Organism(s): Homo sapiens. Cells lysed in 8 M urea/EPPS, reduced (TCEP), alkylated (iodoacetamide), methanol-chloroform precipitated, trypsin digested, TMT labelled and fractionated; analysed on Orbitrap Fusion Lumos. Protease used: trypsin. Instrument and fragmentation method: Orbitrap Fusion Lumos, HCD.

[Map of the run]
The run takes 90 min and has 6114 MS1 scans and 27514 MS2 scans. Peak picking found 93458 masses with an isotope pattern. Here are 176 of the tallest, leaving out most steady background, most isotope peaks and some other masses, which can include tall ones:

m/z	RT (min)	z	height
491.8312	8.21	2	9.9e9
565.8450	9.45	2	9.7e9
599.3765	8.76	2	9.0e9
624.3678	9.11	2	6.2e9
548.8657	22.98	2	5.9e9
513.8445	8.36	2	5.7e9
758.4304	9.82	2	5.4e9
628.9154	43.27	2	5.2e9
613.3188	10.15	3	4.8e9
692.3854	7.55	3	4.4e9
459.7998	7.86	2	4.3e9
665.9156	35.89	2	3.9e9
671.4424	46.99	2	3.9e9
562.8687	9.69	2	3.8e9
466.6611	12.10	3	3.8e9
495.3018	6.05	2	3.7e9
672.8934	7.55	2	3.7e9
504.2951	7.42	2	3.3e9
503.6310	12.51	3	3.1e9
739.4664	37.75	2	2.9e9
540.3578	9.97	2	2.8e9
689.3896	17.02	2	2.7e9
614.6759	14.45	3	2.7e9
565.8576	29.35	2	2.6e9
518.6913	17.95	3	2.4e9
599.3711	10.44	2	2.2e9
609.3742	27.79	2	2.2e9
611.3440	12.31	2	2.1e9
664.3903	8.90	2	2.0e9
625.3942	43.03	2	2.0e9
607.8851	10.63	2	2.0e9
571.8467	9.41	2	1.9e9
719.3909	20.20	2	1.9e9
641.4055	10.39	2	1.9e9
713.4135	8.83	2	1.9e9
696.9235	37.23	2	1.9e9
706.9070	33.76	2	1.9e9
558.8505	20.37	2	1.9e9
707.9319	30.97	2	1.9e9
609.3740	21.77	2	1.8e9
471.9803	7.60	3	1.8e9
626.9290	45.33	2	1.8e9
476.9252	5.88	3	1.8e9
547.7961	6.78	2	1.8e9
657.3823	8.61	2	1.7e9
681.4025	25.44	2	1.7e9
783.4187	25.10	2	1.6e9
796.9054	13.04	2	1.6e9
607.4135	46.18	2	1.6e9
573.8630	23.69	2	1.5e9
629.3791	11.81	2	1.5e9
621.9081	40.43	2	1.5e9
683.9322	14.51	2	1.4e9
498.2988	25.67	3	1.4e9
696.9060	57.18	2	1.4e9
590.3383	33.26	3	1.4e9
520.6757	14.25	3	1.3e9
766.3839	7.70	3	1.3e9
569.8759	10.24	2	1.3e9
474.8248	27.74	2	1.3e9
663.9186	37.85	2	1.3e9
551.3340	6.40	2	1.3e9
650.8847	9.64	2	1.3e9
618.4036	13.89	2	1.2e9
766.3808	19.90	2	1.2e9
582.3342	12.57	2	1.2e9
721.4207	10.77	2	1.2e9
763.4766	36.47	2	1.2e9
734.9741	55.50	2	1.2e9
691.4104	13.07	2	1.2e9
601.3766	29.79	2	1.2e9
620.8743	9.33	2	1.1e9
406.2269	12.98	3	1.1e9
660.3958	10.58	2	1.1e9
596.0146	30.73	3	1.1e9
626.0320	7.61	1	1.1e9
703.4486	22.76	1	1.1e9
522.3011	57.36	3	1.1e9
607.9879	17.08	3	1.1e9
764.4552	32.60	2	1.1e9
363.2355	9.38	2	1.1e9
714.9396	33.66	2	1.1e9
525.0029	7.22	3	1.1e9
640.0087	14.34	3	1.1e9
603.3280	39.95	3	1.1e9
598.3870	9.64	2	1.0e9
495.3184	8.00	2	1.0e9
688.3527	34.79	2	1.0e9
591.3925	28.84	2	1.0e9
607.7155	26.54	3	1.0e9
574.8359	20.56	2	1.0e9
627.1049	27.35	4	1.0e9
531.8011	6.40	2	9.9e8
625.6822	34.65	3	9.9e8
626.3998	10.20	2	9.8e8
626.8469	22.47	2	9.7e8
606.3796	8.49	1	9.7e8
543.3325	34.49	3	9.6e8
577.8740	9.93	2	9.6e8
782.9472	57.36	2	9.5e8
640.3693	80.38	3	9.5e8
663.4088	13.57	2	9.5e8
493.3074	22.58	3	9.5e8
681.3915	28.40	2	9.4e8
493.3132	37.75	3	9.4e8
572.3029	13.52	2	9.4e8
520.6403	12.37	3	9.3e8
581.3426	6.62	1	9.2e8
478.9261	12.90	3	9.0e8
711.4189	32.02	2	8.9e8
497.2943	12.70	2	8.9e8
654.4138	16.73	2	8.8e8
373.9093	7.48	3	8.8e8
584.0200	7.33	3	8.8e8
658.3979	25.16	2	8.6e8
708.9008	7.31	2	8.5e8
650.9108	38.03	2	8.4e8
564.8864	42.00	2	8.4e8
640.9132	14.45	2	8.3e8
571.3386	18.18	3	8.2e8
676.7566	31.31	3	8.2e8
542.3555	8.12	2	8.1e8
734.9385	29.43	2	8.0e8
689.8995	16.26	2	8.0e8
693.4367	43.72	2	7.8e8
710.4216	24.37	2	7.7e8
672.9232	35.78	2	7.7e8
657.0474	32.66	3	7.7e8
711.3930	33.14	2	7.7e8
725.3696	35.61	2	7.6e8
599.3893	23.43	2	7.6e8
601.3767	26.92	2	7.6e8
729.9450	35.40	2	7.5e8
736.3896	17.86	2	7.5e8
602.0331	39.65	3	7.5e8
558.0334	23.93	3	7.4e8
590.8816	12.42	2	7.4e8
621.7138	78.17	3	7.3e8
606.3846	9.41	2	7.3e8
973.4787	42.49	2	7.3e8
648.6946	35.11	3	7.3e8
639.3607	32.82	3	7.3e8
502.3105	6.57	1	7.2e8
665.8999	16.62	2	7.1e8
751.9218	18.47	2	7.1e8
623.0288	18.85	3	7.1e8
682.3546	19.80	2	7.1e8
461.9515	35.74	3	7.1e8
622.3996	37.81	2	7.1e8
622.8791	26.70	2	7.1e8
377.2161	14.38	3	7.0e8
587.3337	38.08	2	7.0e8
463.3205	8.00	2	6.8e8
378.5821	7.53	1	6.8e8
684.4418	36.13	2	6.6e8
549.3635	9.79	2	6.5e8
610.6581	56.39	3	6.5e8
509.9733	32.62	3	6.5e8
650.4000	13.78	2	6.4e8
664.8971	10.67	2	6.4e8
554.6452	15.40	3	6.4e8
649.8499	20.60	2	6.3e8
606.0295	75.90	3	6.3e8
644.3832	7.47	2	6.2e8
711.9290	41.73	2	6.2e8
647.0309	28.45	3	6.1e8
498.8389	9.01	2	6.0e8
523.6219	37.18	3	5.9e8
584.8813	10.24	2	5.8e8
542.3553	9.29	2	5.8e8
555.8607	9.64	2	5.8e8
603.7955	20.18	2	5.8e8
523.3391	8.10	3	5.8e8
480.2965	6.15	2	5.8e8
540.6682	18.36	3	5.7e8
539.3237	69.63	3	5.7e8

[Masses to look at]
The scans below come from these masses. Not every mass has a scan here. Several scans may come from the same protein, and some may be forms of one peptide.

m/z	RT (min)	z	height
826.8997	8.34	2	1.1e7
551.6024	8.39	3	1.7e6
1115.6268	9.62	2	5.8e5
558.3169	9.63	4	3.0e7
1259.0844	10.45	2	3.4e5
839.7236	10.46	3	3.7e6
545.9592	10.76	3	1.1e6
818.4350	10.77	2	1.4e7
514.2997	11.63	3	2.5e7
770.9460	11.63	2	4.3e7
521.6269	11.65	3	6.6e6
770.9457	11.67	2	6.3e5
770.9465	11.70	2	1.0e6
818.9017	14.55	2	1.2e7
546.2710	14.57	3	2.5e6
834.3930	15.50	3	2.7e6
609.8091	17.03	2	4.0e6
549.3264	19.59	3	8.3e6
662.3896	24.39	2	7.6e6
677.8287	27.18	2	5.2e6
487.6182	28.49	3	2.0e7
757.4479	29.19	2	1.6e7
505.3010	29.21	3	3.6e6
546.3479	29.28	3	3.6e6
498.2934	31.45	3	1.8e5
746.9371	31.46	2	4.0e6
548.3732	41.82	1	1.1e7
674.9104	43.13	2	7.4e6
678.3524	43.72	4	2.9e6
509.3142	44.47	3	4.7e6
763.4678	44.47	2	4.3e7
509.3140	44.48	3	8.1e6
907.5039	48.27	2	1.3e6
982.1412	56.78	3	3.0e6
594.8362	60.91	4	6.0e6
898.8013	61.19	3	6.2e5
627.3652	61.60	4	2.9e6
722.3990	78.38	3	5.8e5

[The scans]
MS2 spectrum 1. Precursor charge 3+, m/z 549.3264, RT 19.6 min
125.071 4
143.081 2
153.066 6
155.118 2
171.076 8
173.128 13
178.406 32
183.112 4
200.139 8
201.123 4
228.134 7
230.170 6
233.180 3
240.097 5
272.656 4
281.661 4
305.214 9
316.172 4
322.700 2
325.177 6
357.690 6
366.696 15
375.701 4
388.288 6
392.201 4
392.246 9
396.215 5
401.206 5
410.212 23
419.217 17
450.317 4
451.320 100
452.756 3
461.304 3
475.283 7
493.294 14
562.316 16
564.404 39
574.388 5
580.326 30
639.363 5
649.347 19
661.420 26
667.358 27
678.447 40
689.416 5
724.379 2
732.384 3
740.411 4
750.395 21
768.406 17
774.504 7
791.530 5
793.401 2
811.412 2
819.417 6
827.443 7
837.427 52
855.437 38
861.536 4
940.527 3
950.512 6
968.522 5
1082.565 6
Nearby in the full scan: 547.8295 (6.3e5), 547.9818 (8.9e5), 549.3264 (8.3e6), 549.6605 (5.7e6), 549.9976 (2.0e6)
Call: [TMTpro]-STSSTSLNLK[TMTpro] (very high)
Source protein: Serine/threonine-protein kinase SMG1 (SMG1, Q96Q15)
Ions assigned:
173.128  internal SL-CO
183.112  internal SL-H2O
200.139  internal LN-CO
201.123  internal SL
228.134  internal LN
305.214  intact tag
392.246  b1
451.320  y1
475.283  b2-H2O
493.294  b2
562.316  b3-H2O
564.404  y2
580.326  b3
639.363  a4
649.347  b4-H2O
661.420  y3-NH3
667.358  b4
678.447  y3
740.411  a5
750.395  b5-H2O
768.406  b5
774.504  y4-NH3
791.530  y4
827.443  a6
837.427  b6-H2O
855.437  b6
861.536  y5-NH3
940.527  a7
950.512  b7-H2O
968.522  b7
1082.565  b8

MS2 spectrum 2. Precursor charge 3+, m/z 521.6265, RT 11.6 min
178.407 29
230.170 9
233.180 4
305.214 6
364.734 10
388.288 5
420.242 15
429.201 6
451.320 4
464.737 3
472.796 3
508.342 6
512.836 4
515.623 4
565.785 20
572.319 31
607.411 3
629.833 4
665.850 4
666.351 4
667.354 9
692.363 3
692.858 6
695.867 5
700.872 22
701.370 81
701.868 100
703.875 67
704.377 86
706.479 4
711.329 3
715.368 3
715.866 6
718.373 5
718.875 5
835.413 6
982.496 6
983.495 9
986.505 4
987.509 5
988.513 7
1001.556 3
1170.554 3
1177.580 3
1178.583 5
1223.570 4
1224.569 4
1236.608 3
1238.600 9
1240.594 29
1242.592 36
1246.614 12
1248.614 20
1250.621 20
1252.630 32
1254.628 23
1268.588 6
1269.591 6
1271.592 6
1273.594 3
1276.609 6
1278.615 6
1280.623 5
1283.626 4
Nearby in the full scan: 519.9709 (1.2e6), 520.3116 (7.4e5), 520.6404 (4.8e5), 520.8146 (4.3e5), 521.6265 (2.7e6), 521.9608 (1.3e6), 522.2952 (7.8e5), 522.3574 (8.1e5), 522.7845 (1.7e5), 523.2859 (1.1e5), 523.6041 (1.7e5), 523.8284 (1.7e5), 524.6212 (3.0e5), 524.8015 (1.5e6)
Call: [TMTpro]-DAASGEVVGK[TMTpro] with a sodium ion in place of a proton (+21.982 Da); the site is not settled (low)
Source protein: Thimet oligopeptidase (THOP1, P52888), if the peptide is right
Ions assigned:
305.214  intact tag
420.242  b1
451.320  y1
508.342  y2
515.623  precursor-H2O+++
572.319  y9++
607.411  y3
706.479  y4
1001.556  y7

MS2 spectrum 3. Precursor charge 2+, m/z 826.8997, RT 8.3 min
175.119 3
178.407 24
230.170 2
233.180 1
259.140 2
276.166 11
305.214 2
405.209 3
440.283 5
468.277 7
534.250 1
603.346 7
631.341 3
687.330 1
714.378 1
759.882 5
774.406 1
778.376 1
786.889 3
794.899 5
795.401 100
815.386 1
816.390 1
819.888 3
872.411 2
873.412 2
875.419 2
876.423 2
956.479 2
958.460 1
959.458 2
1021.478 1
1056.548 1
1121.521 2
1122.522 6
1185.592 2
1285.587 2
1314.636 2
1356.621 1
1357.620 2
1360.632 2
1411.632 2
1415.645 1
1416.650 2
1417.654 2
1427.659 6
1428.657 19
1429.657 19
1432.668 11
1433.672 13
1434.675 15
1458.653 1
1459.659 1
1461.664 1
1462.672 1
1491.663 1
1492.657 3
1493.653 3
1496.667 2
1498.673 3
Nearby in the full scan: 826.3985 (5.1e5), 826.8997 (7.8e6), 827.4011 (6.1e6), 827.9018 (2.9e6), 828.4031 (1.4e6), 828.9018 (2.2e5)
Call: [TMTpro]-YYM[Oxidation]NQVEETR (high)
Source protein: Thimet oligopeptidase (THOP1, P52888)
Ions assigned:
175.119  y1
259.140  y2-NH3
276.166  y2
305.214  intact tag
405.209  y3
440.283  a1
468.277  b1
534.250  y4
603.346  a2
631.341  b2
714.378  b3-CH4SO
778.376  b3
794.899  precursor-CH4SO++
875.419  y7
956.479  b5-CH4SO
958.460  y8-CH4SO
1121.521  y9-CH4SO

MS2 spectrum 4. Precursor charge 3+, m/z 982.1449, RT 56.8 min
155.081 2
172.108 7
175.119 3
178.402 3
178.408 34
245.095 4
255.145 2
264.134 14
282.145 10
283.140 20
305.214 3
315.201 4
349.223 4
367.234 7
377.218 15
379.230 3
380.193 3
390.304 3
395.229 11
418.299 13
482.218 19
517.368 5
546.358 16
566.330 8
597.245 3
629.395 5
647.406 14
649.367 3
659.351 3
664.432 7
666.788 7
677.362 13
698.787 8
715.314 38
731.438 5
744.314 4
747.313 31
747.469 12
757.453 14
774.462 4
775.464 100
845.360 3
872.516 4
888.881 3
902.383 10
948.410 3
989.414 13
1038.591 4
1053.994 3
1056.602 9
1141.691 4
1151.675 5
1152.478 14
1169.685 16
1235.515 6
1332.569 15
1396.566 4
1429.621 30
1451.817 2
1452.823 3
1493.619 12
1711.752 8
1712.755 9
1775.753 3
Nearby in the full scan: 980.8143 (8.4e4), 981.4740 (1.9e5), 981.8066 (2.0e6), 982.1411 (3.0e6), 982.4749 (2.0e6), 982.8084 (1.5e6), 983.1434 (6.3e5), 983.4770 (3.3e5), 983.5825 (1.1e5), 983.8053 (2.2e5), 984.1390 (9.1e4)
Call: [TMTpro]-LQTQPPSLPGQPPM[Oxidation]YSGTFDC[Carbamidomethyl]FR (very high)
Source protein: Mitochondrial carnitine/acylcarnitine carrier protein (SLC25A20, O43772)
Ions assigned:
155.081  internal PG
175.119  y1
245.095  internal PM[Oxidation]
264.134  internal PPS-H2O
282.145  internal PPS
283.140  internal PGQ
305.214  intact tag
380.193  internal PGQP
390.304  a1
395.229  internal PPSL
418.299  b1
482.218  y3
546.358  b2
597.245  y4
629.395  b3-H2O
647.406  b3
666.788  y11-CH4SO++
698.787  y11++
715.314  y12-CH4SO++
744.314  y5
747.313  y12++
747.469  a4
757.453  b4-H2O
775.464  b4
845.360  y6
872.516  b5
902.383  y7
989.414  y8
1038.591  b7-H2O
1056.602  b7
1141.691  a8
1151.675  b8-H2O
1152.478  y9
1169.685  b8
1235.515  y10-CH4SO
1332.569  y11-CH4SO
1396.566  y11
1429.621  y12-CH4SO
1451.817  b11
1452.823  b11 isotope
1493.619  y12
1711.752  y15-CH4SO
1712.755  y15-CH4SO isotope
1775.753  y15

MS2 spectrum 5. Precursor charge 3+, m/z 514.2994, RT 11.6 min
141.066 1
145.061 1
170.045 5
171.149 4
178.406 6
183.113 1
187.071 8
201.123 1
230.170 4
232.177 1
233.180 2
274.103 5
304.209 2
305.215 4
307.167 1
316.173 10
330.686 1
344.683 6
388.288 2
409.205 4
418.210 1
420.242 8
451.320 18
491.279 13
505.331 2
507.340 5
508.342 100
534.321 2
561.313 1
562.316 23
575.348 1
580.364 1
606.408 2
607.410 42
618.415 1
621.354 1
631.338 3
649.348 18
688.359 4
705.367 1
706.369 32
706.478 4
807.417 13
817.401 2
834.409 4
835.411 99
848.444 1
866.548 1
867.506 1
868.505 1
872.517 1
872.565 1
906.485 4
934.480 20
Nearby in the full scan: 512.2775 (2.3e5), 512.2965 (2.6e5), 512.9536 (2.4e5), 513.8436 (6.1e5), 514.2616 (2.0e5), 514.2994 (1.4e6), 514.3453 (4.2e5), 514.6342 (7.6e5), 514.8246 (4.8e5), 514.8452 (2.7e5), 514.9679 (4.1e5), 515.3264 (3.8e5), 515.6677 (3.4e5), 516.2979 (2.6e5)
Call: [TMTpro]-DAASGEVVGK[TMTpro] (very high)
Source protein: Thimet oligopeptidase (THOP1, P52888)
Ions assigned:
145.061  internal SG
187.071  internal GE
274.103  internal SGE
304.209  y3++
305.215  intact tag
420.242  b1
451.320  y1
491.279  b2
508.342  y2
534.321  a3
562.316  b3
607.410  y3
621.354  a4
631.338  b4-H2O
649.348  b4
688.359  b5-H2O
706.369  b5
706.478  y4
807.417  a6
817.401  b6-H2O
835.411  b6
906.485  a7
934.480  b7

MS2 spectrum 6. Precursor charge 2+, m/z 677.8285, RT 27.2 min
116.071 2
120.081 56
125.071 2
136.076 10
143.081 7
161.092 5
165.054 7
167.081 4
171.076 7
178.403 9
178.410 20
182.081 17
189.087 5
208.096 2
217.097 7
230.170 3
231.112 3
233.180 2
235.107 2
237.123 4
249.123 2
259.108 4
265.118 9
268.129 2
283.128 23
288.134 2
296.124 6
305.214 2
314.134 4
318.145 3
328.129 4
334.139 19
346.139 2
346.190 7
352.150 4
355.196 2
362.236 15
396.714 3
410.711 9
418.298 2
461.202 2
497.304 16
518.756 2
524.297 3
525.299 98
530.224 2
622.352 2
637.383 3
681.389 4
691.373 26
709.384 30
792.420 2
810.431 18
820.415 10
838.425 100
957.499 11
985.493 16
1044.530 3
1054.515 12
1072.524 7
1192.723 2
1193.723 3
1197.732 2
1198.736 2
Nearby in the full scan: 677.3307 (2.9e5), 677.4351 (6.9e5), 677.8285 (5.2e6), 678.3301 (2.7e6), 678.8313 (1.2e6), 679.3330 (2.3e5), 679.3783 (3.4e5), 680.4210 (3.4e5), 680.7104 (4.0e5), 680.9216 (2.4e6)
Call: [TMTpro]-GYPSEFSTY (very high)
Source protein: Casein kinase I isoform epsilon (CSNK1E, P49674)
Ions assigned:
120.081  imm. F
136.076  imm. Y
161.092  internal ST-CO
171.076  internal ST-H2O
182.081  y1
189.087  internal ST
217.097  internal FS-H2O
235.107  internal FS
265.118  y2-H2O
283.128  y2
296.124  internal PSE-H2O
305.214  intact tag
314.134  internal PSE
352.150  y3-H2O
362.236  b1
461.202  internal PSEF
497.304  a2
525.299  b2
622.352  b3
681.389  a4
691.373  b4-H2O
709.384  b4
810.431  a5
820.415  b5-H2O
838.425  b5
957.499  a6
985.493  b6
1044.530  a7
1054.515  b7-H2O
1072.524  b7

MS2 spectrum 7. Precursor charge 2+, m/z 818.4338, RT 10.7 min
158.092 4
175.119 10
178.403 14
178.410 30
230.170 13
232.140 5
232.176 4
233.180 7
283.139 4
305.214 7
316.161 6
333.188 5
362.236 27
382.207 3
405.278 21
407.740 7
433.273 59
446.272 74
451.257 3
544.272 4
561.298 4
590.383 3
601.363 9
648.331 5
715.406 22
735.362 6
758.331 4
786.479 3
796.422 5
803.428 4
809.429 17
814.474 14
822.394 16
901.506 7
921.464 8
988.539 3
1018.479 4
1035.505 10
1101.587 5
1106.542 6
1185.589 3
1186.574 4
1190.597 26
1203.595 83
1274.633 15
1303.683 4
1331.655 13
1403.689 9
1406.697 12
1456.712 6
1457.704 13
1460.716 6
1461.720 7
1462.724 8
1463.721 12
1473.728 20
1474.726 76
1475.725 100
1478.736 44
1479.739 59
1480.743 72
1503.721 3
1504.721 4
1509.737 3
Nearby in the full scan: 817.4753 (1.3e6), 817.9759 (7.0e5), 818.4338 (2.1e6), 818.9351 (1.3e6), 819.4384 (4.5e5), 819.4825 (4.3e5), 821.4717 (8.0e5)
Call: [TMTpro]-GAPANVSSSDLTGR (very high)
Source protein: Casein kinase I isoform epsilon (CSNK1E, P49674)
Ions assigned:
158.092  y1-NH3
175.119  y1
232.140  y2
283.139  internal PAN
305.214  intact tag
316.161  y3-NH3
333.188  y3
362.236  b1
382.207  internal PANV
405.278  a2
433.273  b2
446.272  y4
544.272  y5-NH3
561.298  y5
601.363  b4
648.331  y6
715.406  b5
735.362  y7
786.479  a6
809.429  precursor-H2O++
814.474  b6
822.394  y8
901.506  b7
921.464  y9
988.539  b8
1018.479  y10-NH3
1035.505  y10
1106.542  y11
1185.589  y12-H2O
1186.574  y12-NH3
1190.597  b10
1203.595  y12
1274.633  y13
1303.683  b11

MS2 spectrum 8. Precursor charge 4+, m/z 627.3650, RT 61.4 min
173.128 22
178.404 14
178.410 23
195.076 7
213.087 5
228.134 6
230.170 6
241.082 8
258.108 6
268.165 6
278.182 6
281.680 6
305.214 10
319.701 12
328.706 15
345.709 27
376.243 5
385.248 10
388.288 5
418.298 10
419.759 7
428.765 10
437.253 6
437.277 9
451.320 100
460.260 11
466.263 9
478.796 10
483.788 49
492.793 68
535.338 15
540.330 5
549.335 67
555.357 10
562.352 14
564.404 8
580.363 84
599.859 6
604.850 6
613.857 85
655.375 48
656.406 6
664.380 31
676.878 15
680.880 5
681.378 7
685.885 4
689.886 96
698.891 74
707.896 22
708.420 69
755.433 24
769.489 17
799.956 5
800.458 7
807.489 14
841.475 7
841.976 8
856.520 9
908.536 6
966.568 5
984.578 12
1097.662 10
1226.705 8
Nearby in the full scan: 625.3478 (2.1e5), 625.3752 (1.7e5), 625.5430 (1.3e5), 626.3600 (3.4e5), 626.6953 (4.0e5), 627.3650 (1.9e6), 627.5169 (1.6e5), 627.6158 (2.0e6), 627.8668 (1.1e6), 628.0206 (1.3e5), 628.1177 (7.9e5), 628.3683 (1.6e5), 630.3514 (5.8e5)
Call: [TMTpro]-LHTLSQIETSIATVQEK[TMTpro] (very high)
Source protein: Serine/threonine-protein kinase SMG1 (SMG1, Q96Q15)
Ions assigned:
228.134  internal VQ
258.108  internal QE
278.182  b2++
281.680  y2-H2O++
305.214  intact tag
319.701  b3-H2O++
328.706  b3++
345.709  y3-H2O++
376.243  b4-H2O++
385.248  b4++
418.298  b1
419.759  b5-H2O++
428.765  b5++
451.320  y1
483.788  b6-H2O++
492.793  b6++
540.330  b7-H2O++
549.335  b7++
555.357  b2
562.352  y2-H2O
580.363  y2
604.850  b8-H2O++
613.857  b8++
655.375  b9-H2O++
656.406  b3
664.380  b9++
698.891  b10-H2O++
707.896  b10++
708.420  y3
755.433  b11-H2O++
769.489  b4
799.956  b12++
800.458  b12++ isotope
807.489  y4
841.475  b13-H2O++
841.976  b13-H2O++ isotope
856.520  b5
908.536  y5
966.568  b6-H2O
984.578  b6
1097.662  b7
1226.705  b8

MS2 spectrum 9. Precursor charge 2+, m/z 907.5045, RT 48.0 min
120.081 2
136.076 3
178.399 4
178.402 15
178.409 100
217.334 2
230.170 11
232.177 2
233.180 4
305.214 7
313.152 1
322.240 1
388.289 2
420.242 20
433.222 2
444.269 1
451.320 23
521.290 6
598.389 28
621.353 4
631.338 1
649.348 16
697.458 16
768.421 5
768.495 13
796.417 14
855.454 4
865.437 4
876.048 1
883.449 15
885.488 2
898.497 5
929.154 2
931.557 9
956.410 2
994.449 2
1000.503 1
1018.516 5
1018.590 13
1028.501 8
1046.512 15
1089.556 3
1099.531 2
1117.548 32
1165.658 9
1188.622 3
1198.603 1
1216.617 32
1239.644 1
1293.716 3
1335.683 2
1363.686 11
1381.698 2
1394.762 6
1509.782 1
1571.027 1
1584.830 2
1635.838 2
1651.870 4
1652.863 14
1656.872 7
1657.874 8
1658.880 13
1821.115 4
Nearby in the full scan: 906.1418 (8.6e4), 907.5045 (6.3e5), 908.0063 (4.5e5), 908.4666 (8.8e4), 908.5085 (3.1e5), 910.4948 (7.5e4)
Call: [TMTpro]-DTQFSYAVFK[TMTpro] (very high)
Source protein: Immunoglobulin superfamily member 8 (IGSF8, Q969P0)
Ions assigned:
120.081  imm. F
136.076  imm. Y
305.214  intact tag
420.242  b1
451.320  y1
521.290  b2
598.389  y2
621.353  a3
631.338  b3-H2O
649.348  b3
697.458  y3
768.421  a4
768.495  y4
796.417  b4
855.454  a5
865.437  b5-H2O
883.449  b5
898.497  precursor-H2O++
931.557  y5
1018.516  a6
1018.590  y6
1028.501  b6-H2O
1046.512  b6
1089.556  a7
1099.531  b7-H2O
1117.548  b7
1165.658  y7
1188.622  a8
1198.603  b8-H2O
1216.617  b8
1293.716  y8
1335.683  a9
1363.686  b9
1394.762  y9

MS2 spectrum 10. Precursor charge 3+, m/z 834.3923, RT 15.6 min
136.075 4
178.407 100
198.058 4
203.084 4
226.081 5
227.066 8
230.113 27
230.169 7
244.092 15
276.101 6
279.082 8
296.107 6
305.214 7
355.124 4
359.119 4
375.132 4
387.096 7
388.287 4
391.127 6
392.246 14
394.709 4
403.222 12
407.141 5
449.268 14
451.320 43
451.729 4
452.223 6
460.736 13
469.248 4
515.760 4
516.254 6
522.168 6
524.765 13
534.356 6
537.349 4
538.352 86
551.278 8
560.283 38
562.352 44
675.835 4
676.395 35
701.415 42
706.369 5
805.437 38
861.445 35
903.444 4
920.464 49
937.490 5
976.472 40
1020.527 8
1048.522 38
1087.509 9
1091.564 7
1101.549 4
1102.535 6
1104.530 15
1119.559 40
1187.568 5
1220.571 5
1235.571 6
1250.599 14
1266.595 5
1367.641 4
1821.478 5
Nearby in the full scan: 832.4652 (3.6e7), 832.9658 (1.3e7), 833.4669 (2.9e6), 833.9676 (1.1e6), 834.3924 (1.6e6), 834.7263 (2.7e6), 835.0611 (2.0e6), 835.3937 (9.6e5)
Call: [TMTpro]-SGLNEDQAM[Oxidation]MQDC[Carbamidomethyl]YSK[TMTpro] (moderate); or [TMTpro]-SGLNEDQAMM[Oxidation]QDC[Carbamidomethyl]YSK[TMTpro] (very low)
Source protein: Serine/threonine-protein kinase SMG1 (SMG1, Q96Q15)
Ions assigned under the best match:
136.075  imm. Y
226.081  internal NE-H2O
244.092  internal NE
279.082  internal M[Oxidation]M
305.214  intact tag
359.119  internal NED
375.132  internal MQD
392.246  b1
407.141  internal M[Oxidation]MQ
449.268  b2
451.320  y1
522.168  internal M[Oxidation]MQD
534.356  a3
538.352  y2
562.352  b3
676.395  b4
701.415  y3
805.437  b5
861.445  y4
903.444  b6-NH3
920.464  b6
976.472  y5
1020.527  a7
1048.522  b7
1087.509  y6-NH3
1091.564  a8
1101.549  b8-H2O
1102.535  b8-NH3
1104.530  y6
1119.559  b8
1235.571  y7
1266.595  b9

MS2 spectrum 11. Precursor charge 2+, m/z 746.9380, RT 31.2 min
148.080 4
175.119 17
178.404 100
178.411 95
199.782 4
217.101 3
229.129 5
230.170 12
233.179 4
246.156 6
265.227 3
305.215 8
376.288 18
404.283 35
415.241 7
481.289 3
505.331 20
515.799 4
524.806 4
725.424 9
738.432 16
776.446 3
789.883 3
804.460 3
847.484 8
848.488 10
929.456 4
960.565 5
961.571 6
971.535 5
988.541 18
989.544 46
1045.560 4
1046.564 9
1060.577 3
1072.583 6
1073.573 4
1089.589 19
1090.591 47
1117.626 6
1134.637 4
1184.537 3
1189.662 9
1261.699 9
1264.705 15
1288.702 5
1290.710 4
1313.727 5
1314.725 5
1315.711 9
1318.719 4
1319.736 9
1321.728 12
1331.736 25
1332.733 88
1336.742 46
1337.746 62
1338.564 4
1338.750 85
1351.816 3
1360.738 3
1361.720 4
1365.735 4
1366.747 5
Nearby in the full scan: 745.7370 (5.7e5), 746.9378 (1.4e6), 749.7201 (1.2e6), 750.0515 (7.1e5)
Call: [TMTpro]-VTPSSAISSIAR (very high)
Source protein: Enhancer of polycomb homolog 2 (EPC2, Q52LR7)
Ions assigned:
175.119  y1
229.129  y2-NH3
246.156  y2
305.215  intact tag
376.288  a1
404.283  b1
505.331  b2
776.446  b5
804.460  y8
847.484  b6
960.565  b7
961.571  b7 isotope
988.541  y10
1089.589  y11
1134.637  b9

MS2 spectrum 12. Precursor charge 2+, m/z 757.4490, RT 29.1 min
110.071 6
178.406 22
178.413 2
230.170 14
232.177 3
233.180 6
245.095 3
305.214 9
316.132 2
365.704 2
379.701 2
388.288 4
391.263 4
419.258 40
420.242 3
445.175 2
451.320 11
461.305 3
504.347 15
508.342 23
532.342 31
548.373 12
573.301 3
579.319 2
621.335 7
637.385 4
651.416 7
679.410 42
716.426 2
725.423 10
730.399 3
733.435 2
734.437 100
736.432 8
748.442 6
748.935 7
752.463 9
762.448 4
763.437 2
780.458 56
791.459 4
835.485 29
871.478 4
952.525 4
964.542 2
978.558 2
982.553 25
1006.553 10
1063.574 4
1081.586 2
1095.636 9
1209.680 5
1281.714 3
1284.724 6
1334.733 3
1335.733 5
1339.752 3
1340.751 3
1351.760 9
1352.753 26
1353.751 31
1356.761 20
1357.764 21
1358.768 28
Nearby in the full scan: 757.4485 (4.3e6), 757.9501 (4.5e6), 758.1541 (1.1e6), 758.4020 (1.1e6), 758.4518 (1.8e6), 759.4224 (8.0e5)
Call: [TMTpro]-NIFTPEGK[TMTpro] (very high)
Source protein: Mitochondrial carnitine/acylcarnitine carrier protein (SLC25A20, O43772)
Ions assigned:
305.214  intact tag
391.263  a1
419.258  b1
451.320  y1
504.347  a2
508.342  y2
532.342  b2
637.385  y3
651.416  a3
679.410  b3
716.426  y4-H2O
734.437  y4
748.442  precursor-H2O++
748.935  precursor-NH3++
752.463  a4
762.448  b4-H2O
763.437  b4-NH3
780.458  b4
835.485  y5
964.542  y6-H2O
978.558  a6
982.553  y6
1006.553  b6
1063.574  b7
1095.636  y7

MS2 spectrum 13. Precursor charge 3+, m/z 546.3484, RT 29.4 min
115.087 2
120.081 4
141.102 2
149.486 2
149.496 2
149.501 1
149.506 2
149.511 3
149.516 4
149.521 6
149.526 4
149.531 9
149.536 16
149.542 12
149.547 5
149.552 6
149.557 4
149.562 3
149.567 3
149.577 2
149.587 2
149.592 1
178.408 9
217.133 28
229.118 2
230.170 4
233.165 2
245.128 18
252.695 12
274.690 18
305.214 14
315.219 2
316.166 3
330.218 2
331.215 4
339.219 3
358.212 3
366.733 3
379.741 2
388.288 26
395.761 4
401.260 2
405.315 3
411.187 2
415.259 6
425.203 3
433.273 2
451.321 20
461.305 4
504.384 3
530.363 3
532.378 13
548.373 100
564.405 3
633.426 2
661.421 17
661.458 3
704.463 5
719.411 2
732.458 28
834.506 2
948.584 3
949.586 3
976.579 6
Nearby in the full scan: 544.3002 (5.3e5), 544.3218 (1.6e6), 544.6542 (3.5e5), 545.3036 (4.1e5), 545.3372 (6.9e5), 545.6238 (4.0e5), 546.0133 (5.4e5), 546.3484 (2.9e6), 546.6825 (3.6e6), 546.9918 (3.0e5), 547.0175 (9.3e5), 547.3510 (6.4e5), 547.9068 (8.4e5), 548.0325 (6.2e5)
Call: [TMTpro]-SLPQVFLPK[TMTpro] (very low)
Source protein: Isoform 3 of AN1-type zinc finger protein 1 (ZFAND1, Q8TCF1-3), if the peptide is right
Ions assigned:
120.081  imm. F
274.690  y2++
305.214  intact tag
358.212  internal FLP
451.321  y1
530.363  y2-H2O
548.373  y2
661.458  y3
948.584  a6
949.586  a6 isotope
976.579  b6

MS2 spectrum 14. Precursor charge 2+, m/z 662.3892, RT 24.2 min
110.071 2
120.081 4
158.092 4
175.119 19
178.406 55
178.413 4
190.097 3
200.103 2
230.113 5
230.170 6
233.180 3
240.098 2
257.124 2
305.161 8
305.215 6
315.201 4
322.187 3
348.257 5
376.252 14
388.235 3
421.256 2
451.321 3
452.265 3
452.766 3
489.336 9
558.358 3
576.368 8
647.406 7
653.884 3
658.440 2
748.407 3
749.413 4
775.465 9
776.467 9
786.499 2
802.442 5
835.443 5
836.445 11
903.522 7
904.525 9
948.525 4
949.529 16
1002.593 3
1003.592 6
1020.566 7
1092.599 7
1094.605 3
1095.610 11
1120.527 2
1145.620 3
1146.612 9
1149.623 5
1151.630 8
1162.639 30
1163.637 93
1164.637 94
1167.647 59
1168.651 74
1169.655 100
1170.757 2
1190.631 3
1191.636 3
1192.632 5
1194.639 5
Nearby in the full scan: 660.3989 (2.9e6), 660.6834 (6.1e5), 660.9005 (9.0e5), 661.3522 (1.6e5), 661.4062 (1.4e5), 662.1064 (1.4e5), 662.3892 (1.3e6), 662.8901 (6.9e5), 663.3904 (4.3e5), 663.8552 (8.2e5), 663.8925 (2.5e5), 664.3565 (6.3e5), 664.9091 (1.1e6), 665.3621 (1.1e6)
Call: [TMTpro]-AISAQQVFR (high)
Source protein: Enhancer of polycomb homolog 2 (EPC2, Q52LR7)
Ions assigned:
120.081  imm. F
158.092  y1-NH3
175.119  y1
305.161  y2-NH3
305.215  intact tag
322.187  y2
348.257  a1
376.252  b1
421.256  y3
489.336  b2
558.358  b3-H2O
576.368  b3
647.406  b4
748.407  y6
775.465  b5
835.443  y7
903.522  b6
948.525  y8
1002.593  b7

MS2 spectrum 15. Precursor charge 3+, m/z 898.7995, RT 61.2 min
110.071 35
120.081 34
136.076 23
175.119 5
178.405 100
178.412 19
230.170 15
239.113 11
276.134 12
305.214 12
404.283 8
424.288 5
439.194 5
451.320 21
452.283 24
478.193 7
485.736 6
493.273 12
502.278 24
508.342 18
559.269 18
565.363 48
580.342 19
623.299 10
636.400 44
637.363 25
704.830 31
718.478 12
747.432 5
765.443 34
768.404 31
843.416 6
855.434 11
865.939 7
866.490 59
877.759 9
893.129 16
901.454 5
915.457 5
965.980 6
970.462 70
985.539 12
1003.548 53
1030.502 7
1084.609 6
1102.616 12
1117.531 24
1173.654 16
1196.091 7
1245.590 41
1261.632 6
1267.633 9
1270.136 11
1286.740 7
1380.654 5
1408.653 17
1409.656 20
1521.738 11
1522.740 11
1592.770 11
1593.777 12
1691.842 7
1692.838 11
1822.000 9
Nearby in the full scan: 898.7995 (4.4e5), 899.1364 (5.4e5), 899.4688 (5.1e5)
Call: [TMTpro]-FQGMSDFQYLAVHTEAGGK[TMTpro] (very high)
Source protein: General transcription factor 3C polypeptide 5 (GTF3C5, Q9Y5Q8)
Ions assigned:
110.071  imm. H
120.081  imm. F
136.076  imm. Y
239.113  internal HT
276.134  internal FQ
305.214  intact tag
424.288  a1
439.194  internal FQY
451.320  y1
452.283  b1
478.193  internal SDFQ
493.273  y7-H2O++
502.278  y7++
508.342  y2
565.363  y3
580.342  b2
636.400  y4
637.363  b3
747.432  y5-H2O
765.443  y5
768.404  b4
855.434  b5
866.490  y6
893.129  precursor-NH3+++
970.462  b6
985.539  y7-H2O
1003.548  y7
1084.609  y8-H2O
1102.616  y8
1117.531  b7
1173.654  y9
1245.590  b8
1286.740  y10
1380.654  a9
1408.653  b9
1409.656  b9 isotope
1521.738  b10
1522.740  b10 isotope
1592.770  b11
1593.777  b11 isotope
1691.842  b12
1692.838  b12 isotope

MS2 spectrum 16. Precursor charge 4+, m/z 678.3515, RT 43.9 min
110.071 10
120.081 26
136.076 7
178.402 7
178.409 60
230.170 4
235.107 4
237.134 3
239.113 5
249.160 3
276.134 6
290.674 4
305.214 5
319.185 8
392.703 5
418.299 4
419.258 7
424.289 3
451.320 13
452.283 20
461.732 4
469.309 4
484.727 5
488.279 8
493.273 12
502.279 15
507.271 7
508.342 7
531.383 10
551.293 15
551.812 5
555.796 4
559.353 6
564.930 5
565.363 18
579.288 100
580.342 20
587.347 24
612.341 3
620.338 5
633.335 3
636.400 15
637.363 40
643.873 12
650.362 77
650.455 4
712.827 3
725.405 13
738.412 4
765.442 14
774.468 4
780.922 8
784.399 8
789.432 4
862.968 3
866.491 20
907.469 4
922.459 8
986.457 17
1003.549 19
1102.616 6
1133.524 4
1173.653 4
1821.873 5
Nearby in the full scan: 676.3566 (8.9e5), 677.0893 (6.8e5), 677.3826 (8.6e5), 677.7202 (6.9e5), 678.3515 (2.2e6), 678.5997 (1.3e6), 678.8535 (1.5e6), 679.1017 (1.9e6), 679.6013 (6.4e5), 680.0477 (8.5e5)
Relative to scan 15, this peptide measures about 16.00 Da heavier. Shared peaks include scan 15's y3, y4, y5, y6, y7, y7++, y8 and y9. Shifted by that mass: scan 15's b4 to 784.399, b6 to 986.457, b7 to 1133.524.
Call: [TMTpro]-FQGM[Oxidation]SDFQYLAVHTEAGGK[TMTpro] (very high)
Source protein: General transcription factor 3C polypeptide 5 (GTF3C5, Q9Y5Q8)
Ions assigned:
110.071  imm. H
120.081  imm. F
136.076  imm. Y
237.134  internal VH
239.113  internal HT
276.134  internal FQ
305.214  intact tag
424.289  a1
451.320  y1
452.283  b1
493.273  y7-H2O++
502.279  y7++
508.342  y2
551.812  y8++
565.363  y3
580.342  b2
620.338  b3-NH3
636.400  y4
637.363  b3
643.873  y10++
725.405  y11++
765.442  y5
780.922  y12-NH3++
784.399  b4
789.432  y12++
862.968  y13++
866.491  y6
922.459  b6-CH4SO
986.457  b6
1003.549  y7
1102.616  y8
1133.524  b7
1173.653  y9

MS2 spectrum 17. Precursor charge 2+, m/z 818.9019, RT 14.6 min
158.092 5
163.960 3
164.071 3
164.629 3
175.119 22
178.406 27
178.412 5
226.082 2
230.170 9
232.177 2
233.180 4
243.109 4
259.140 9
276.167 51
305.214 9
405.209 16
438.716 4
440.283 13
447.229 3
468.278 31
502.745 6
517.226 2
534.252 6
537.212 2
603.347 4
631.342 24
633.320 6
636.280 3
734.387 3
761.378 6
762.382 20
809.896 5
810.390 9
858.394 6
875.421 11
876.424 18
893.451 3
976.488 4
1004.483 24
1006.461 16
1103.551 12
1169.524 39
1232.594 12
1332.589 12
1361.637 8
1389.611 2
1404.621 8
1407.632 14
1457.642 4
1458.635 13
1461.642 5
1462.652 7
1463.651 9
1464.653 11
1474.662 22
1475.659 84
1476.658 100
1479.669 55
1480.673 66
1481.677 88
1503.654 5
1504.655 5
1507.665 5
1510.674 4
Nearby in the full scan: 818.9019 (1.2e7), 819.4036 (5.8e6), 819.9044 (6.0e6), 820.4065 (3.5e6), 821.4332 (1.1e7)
Compared with scan 3, the neutral mass is about 16.00 Da lighter. Recurring here: that scan's b1, b2, y1, y2, y3, y4 and y7. Moved by the same mass: scan 3's b3 to 762.382.
Call: [TMTpro]-YYMNQVEETR (very high)
Source protein: Thimet oligopeptidase (THOP1, P52888)
Ions assigned:
158.092  y1-NH3
175.119  y1
259.140  y2-NH3
276.167  y2
305.214  intact tag
405.209  y3
440.283  a1
468.278  b1
517.226  y4-NH3
534.252  y4
537.212  internal YMNQ
603.347  a2
631.342  b2
633.320  y5
734.387  a3
761.378  y6
762.382  b3
809.896  precursor-H2O++
810.390  precursor-NH3++
858.394  y7-NH3
875.421  y7
876.424  b4
976.488  a5
1004.483  b5
1006.461  y8
1103.551  b6
1169.524  y9
1232.594  b7
1361.637  b8

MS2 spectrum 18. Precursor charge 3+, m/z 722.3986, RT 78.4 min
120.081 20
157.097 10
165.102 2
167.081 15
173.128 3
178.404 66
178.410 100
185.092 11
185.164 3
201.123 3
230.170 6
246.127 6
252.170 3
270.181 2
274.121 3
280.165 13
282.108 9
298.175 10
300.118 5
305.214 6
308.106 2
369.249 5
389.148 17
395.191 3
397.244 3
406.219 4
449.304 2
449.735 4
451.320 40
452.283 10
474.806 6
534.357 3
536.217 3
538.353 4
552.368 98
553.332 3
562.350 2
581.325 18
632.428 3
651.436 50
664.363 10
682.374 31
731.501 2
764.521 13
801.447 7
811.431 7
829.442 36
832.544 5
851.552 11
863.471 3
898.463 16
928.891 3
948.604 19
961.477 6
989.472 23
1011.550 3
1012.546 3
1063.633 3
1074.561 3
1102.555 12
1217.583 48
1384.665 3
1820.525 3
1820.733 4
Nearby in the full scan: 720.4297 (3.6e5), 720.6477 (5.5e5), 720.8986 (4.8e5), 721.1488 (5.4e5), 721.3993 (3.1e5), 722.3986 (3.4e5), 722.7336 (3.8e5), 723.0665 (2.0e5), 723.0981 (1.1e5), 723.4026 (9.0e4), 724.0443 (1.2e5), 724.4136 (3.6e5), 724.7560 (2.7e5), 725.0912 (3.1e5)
Call: [TMTpro]-FETFC[Carbamidomethyl]LDPSLVTK[TMTpro] (very high)
Source protein: Signal recognition particle subunit SRP68 (SRP68, Q9UHB9)
Ions assigned:
120.081  imm. F
157.097  internal PS-CO
167.081  internal PS-H2O
173.128  internal SL-CO
185.092  internal PS
201.123  internal SL
246.127  internal C[Carbamidomethyl]L-CO
274.121  internal C[Carbamidomethyl]L
280.165  internal PSL-H2O
282.108  internal DPS-H2O
298.175  internal PSL
300.118  internal DPS
305.214  intact tag
308.106  internal FC[Carbamidomethyl]
389.148  internal C[Carbamidomethyl]LD
397.244  internal PSLV
451.320  y1
452.283  b1
474.806  y6++
534.357  y2-H2O
536.217  internal FC[Carbamidomethyl]LD
552.368  y2
553.332  a2
581.325  b2
651.436  y3
664.363  b3-H2O
682.374  b3
764.521  y4
801.447  a4
811.431  b4-H2O
829.442  b4
851.552  y5
948.604  y6
961.477  a5
989.472  b5
1063.633  y7
1074.561  a6
1102.555  b6
1217.583  b7

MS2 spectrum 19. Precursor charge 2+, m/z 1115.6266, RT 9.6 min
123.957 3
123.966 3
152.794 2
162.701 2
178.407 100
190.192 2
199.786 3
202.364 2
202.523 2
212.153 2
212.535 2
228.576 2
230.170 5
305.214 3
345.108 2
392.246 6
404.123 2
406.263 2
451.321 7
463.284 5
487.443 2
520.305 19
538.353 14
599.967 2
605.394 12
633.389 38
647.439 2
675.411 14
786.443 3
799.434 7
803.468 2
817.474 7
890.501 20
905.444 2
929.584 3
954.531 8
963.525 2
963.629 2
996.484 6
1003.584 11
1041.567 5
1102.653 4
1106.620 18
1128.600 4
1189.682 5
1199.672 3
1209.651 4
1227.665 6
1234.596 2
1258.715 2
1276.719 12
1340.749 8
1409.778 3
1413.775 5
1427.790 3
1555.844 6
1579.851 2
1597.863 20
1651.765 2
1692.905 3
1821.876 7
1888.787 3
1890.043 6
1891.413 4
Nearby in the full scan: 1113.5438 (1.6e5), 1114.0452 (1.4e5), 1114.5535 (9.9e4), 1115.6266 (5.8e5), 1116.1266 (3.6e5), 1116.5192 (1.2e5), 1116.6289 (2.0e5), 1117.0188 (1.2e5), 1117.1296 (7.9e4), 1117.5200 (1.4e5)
Call: [TMTpro]-SAGLPSHSSVISQHSK[TMTpro] (very high)
Source protein: Alpha-ketoglutarate dehydrogenase component 4 (KGD4, P82909)
Ions assigned:
305.214  intact tag
392.246  b1
451.321  y1
463.284  b2
520.305  b3
538.353  y2
605.394  a4
633.389  b4
675.411  y3
786.443  y4-NH3
799.434  y12++
803.468  y4
817.474  b6
890.501  y5
954.531  b7
1003.584  y6
1041.567  b8
1102.653  y7
1106.620  precursor-H2O++
1128.600  b9
1189.682  y8
1199.672  a10
1209.651  b10-H2O
1227.665  b10
1258.715  y9-H2O
1276.719  y9
1340.749  b11
1409.778  b12-H2O
1413.775  y10
1427.790  b12
1555.844  b13
1579.851  y12-H2O
1597.863  y12
1692.905  b14

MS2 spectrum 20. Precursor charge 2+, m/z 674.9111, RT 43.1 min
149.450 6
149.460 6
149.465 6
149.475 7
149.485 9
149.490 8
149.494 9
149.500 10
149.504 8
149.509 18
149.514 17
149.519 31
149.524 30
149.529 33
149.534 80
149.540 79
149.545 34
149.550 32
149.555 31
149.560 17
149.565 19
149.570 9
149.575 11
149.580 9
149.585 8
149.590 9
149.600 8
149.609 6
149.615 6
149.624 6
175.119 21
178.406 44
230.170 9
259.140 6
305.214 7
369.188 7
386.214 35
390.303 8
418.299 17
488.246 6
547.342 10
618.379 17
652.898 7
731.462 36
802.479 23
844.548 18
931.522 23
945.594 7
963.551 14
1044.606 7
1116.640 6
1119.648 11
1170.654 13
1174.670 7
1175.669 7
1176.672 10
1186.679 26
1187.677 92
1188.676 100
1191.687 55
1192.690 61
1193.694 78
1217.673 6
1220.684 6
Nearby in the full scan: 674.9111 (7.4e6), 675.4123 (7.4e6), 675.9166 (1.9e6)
Call: [TMTpro]-LEALITQTR (very high)
Source protein: Signal recognition particle subunit SRP68 (SRP68, Q9UHB9)
Ions assigned:
175.119  y1
259.140  y2-NH3
305.214  intact tag
386.214  y3-H2O
390.303  a1
418.299  b1
488.246  y4-NH3
547.342  b2
618.379  b3
731.462  b4
802.479  y7
844.548  b5
931.522  y8
945.594  b6

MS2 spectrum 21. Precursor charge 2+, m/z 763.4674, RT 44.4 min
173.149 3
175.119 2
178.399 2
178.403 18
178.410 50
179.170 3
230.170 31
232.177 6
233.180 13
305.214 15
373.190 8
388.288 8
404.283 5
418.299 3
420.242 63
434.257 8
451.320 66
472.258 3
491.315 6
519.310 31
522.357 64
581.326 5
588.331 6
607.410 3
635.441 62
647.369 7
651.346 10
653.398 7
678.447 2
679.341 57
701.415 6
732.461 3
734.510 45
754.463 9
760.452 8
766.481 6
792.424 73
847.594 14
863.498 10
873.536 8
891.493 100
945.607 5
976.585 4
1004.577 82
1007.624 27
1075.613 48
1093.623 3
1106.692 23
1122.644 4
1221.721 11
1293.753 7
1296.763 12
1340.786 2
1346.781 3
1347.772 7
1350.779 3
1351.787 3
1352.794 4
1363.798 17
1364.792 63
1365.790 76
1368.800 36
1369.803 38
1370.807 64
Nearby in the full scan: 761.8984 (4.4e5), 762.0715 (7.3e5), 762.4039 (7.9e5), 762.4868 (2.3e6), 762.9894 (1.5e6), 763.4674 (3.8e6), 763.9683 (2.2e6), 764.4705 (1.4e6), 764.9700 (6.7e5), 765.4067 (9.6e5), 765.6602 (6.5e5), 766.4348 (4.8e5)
Call: [TMTpro]-DVC[Carbamidomethyl]IVLAK[TMTpro] (very high)
Source protein: Charged multivesicular body protein 3 (CHMP3, Q9Y3E7)
Ions assigned:
305.214  intact tag
373.190  internal VC[Carbamidomethyl]I
420.242  b1
451.320  y1
472.258  internal VC[Carbamidomethyl]IV
491.315  a2
519.310  b2
522.357  y2
635.441  y3
651.346  a3
679.341  b3
734.510  y4
754.463  precursor-H2O++
792.424  b4
847.594  y5
863.498  a5
891.493  b5
976.585  a6
1004.577  b6
1007.624  y6
1075.613  b7
1106.692  y7

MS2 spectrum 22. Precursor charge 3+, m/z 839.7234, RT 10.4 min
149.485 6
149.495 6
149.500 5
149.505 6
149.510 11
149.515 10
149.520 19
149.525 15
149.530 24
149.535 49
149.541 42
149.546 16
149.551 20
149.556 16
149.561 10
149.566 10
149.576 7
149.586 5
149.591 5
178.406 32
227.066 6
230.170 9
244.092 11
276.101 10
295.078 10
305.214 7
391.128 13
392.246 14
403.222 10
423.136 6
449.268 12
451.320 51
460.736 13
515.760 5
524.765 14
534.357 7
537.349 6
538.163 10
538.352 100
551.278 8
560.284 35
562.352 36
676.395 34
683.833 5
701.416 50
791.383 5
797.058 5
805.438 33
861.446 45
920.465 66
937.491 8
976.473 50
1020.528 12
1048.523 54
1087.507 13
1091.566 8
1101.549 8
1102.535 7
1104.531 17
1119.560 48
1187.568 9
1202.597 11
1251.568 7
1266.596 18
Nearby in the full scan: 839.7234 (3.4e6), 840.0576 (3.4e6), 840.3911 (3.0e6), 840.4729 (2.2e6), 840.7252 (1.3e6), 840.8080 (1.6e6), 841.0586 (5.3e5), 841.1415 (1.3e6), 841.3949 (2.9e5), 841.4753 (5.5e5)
Call: [TMTpro]-SGLNEDQAM[Oxidation]M[Oxidation]QDC[Carbamidomethyl]YSK[TMTpro] (very high)
Source protein: Serine/threonine-protein kinase SMG1 (SMG1, Q96Q15)
Ions assigned:
244.092  internal NE
276.101  internal M[Oxidation]Q
295.078  internal M[Oxidation]M[Oxidation]
305.214  intact tag
391.128  internal M[Oxidation]QD
392.246  b1
423.136  internal M[Oxidation]M[Oxidation]Q
449.268  b2
451.320  y1
534.357  a3
538.163  internal M[Oxidation]M[Oxidation]QD
538.352  y2
562.352  b3
676.395  b4
701.416  y3
805.438  b5
861.446  y4
920.465  b6
976.473  y5
1020.528  a7
1048.523  b7
1087.507  y6-NH3
1091.566  a8
1101.549  b8-H2O
1102.535  b8-NH3
1104.531  y6
1119.560  b8
1187.568  y7-CH4SO
1202.597  b9-CH4SO
1251.568  y7
1266.596  b9

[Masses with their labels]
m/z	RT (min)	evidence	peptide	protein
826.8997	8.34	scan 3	[TMTpro]-YYM[Oxidation]NQVEETR	THOP1
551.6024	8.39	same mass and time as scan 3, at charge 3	[TMTpro]-YYM[Oxidation]NQVEETR	THOP1
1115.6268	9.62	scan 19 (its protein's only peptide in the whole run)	[TMTpro]-SAGLPSHSSVISQHSK[TMTpro]	KGD4 (rests on one peptide)
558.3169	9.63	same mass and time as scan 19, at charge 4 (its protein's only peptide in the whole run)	[TMTpro]-SAGLPSHSSVISQHSK[TMTpro]	KGD4 (rests on one peptide)
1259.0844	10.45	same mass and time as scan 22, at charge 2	[TMTpro]-SGLNEDQAM[Oxidation]M[Oxidation]QDC[Carbamidomethyl]YSK[TMTpro]	SMG1
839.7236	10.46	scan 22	[TMTpro]-SGLNEDQAM[Oxidation]M[Oxidation]QDC[Carbamidomethyl]YSK[TMTpro]	SMG1
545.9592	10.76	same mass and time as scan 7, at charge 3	[TMTpro]-GAPANVSSSDLTGR	CSNK1E
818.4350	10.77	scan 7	[TMTpro]-GAPANVSSSDLTGR	CSNK1E
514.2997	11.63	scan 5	[TMTpro]-DAASGEVVGK[TMTpro]	THOP1
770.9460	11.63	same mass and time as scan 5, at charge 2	[TMTpro]-DAASGEVVGK[TMTpro]	THOP1
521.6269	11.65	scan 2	[TMTpro]-DAASGEVVGK[TMTpro] + a sodium ion in place of a proton (+21.982 Da) (site open) (only a guess)	THOP1, if the peptide is right
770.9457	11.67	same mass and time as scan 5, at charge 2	[TMTpro]-DAASGEVVGK[TMTpro]	THOP1
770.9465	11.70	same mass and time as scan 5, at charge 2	[TMTpro]-DAASGEVVGK[TMTpro]	THOP1
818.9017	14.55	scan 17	[TMTpro]-YYMNQVEETR	THOP1
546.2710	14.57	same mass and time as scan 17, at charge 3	[TMTpro]-YYMNQVEETR	THOP1
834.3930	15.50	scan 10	[TMTpro]-SGLNEDQAM[Oxidation]MQDC[Carbamidomethyl]YSK[TMTpro] (site uncertain)	SMG1
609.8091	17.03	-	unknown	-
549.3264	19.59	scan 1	[TMTpro]-STSSTSLNLK[TMTpro]	SMG1
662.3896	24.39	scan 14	[TMTpro]-AISAQQVFR	EPC2
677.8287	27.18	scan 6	[TMTpro]-GYPSEFSTY	CSNK1E
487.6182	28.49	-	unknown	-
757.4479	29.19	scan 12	[TMTpro]-NIFTPEGK[TMTpro]	SLC25A20
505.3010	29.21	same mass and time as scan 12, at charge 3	[TMTpro]-NIFTPEGK[TMTpro]	SLC25A20
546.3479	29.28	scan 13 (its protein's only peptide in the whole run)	[TMTpro]-SLPQVFLPK[TMTpro] (only a guess)	ZFAND1, if the peptide is right (rests on one peptide)
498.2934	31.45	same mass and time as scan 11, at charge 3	[TMTpro]-VTPSSAISSIAR	EPC2
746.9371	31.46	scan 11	[TMTpro]-VTPSSAISSIAR	EPC2
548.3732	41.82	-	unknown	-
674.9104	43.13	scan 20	[TMTpro]-LEALITQTR	SRP68
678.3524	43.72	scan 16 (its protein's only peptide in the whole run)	[TMTpro]-FQGM[Oxidation]SDFQYLAVHTEAGGK[TMTpro]	GTF3C5 (rests on one peptide)
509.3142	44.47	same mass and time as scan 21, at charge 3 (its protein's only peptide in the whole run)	[TMTpro]-DVC[Carbamidomethyl]IVLAK[TMTpro]	CHMP3 (rests on one peptide)
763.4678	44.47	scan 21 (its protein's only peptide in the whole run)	[TMTpro]-DVC[Carbamidomethyl]IVLAK[TMTpro]	CHMP3 (rests on one peptide)
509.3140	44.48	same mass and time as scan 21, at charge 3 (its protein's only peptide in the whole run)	[TMTpro]-DVC[Carbamidomethyl]IVLAK[TMTpro]	CHMP3 (rests on one peptide)
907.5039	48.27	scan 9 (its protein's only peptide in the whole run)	[TMTpro]-DTQFSYAVFK[TMTpro]	IGSF8 (rests on one peptide)
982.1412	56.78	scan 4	[TMTpro]-LQTQPPSLPGQPPM[Oxidation]YSGTFDC[Carbamidomethyl]FR	SLC25A20
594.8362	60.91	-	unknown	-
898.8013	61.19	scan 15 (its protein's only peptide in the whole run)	[TMTpro]-FQGMSDFQYLAVHTEAGGK[TMTpro]	GTF3C5 (rests on one peptide)
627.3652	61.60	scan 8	[TMTpro]-LHTLSQIETSIATVQEK[TMTpro]	SMG1
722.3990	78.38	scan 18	[TMTpro]-FETFC[Carbamidomethyl]LDPSLVTK[TMTpro]	SRP68

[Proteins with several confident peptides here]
- Scans 1, 8, 10 and 22: 3 peptides of Serine/threonine-protein kinase SMG1 (SMG1, Q96Q15). These scans cover residues 1216-1225, 1917-1932 and 3233-3249 of its 3661 residues.
- Scans 3, 5 and 17: 2 peptides of Thimet oligopeptidase (THOP1, P52888). These scans cover residues 339-348 and 401-410 of its 689 residues. Scan 2 may belong here too.
- Scans 4 and 12: 2 peptides of Mitochondrial carnitine/acylcarnitine carrier protein (SLC25A20, O43772). These scans cover residues 38-60 and 195-202 of its 301 residues.
- Scans 6 and 7: 2 peptides of Casein kinase I isoform epsilon (CSNK1E, P49674). These scans cover residues 243-251 and 383-396 of its 416 residues.
- Scans 11 and 14: 2 peptides of Enhancer of polycomb homolog 2 (EPC2, Q52LR7). These scans cover residues 58-66 and 773-784 of its 807 residues.
- Scans 18 and 20: 2 peptides of Signal recognition particle subunit SRP68 (SRP68, Q9UHB9). These scans cover residues 278-286 and 558-570 of its 627 residues.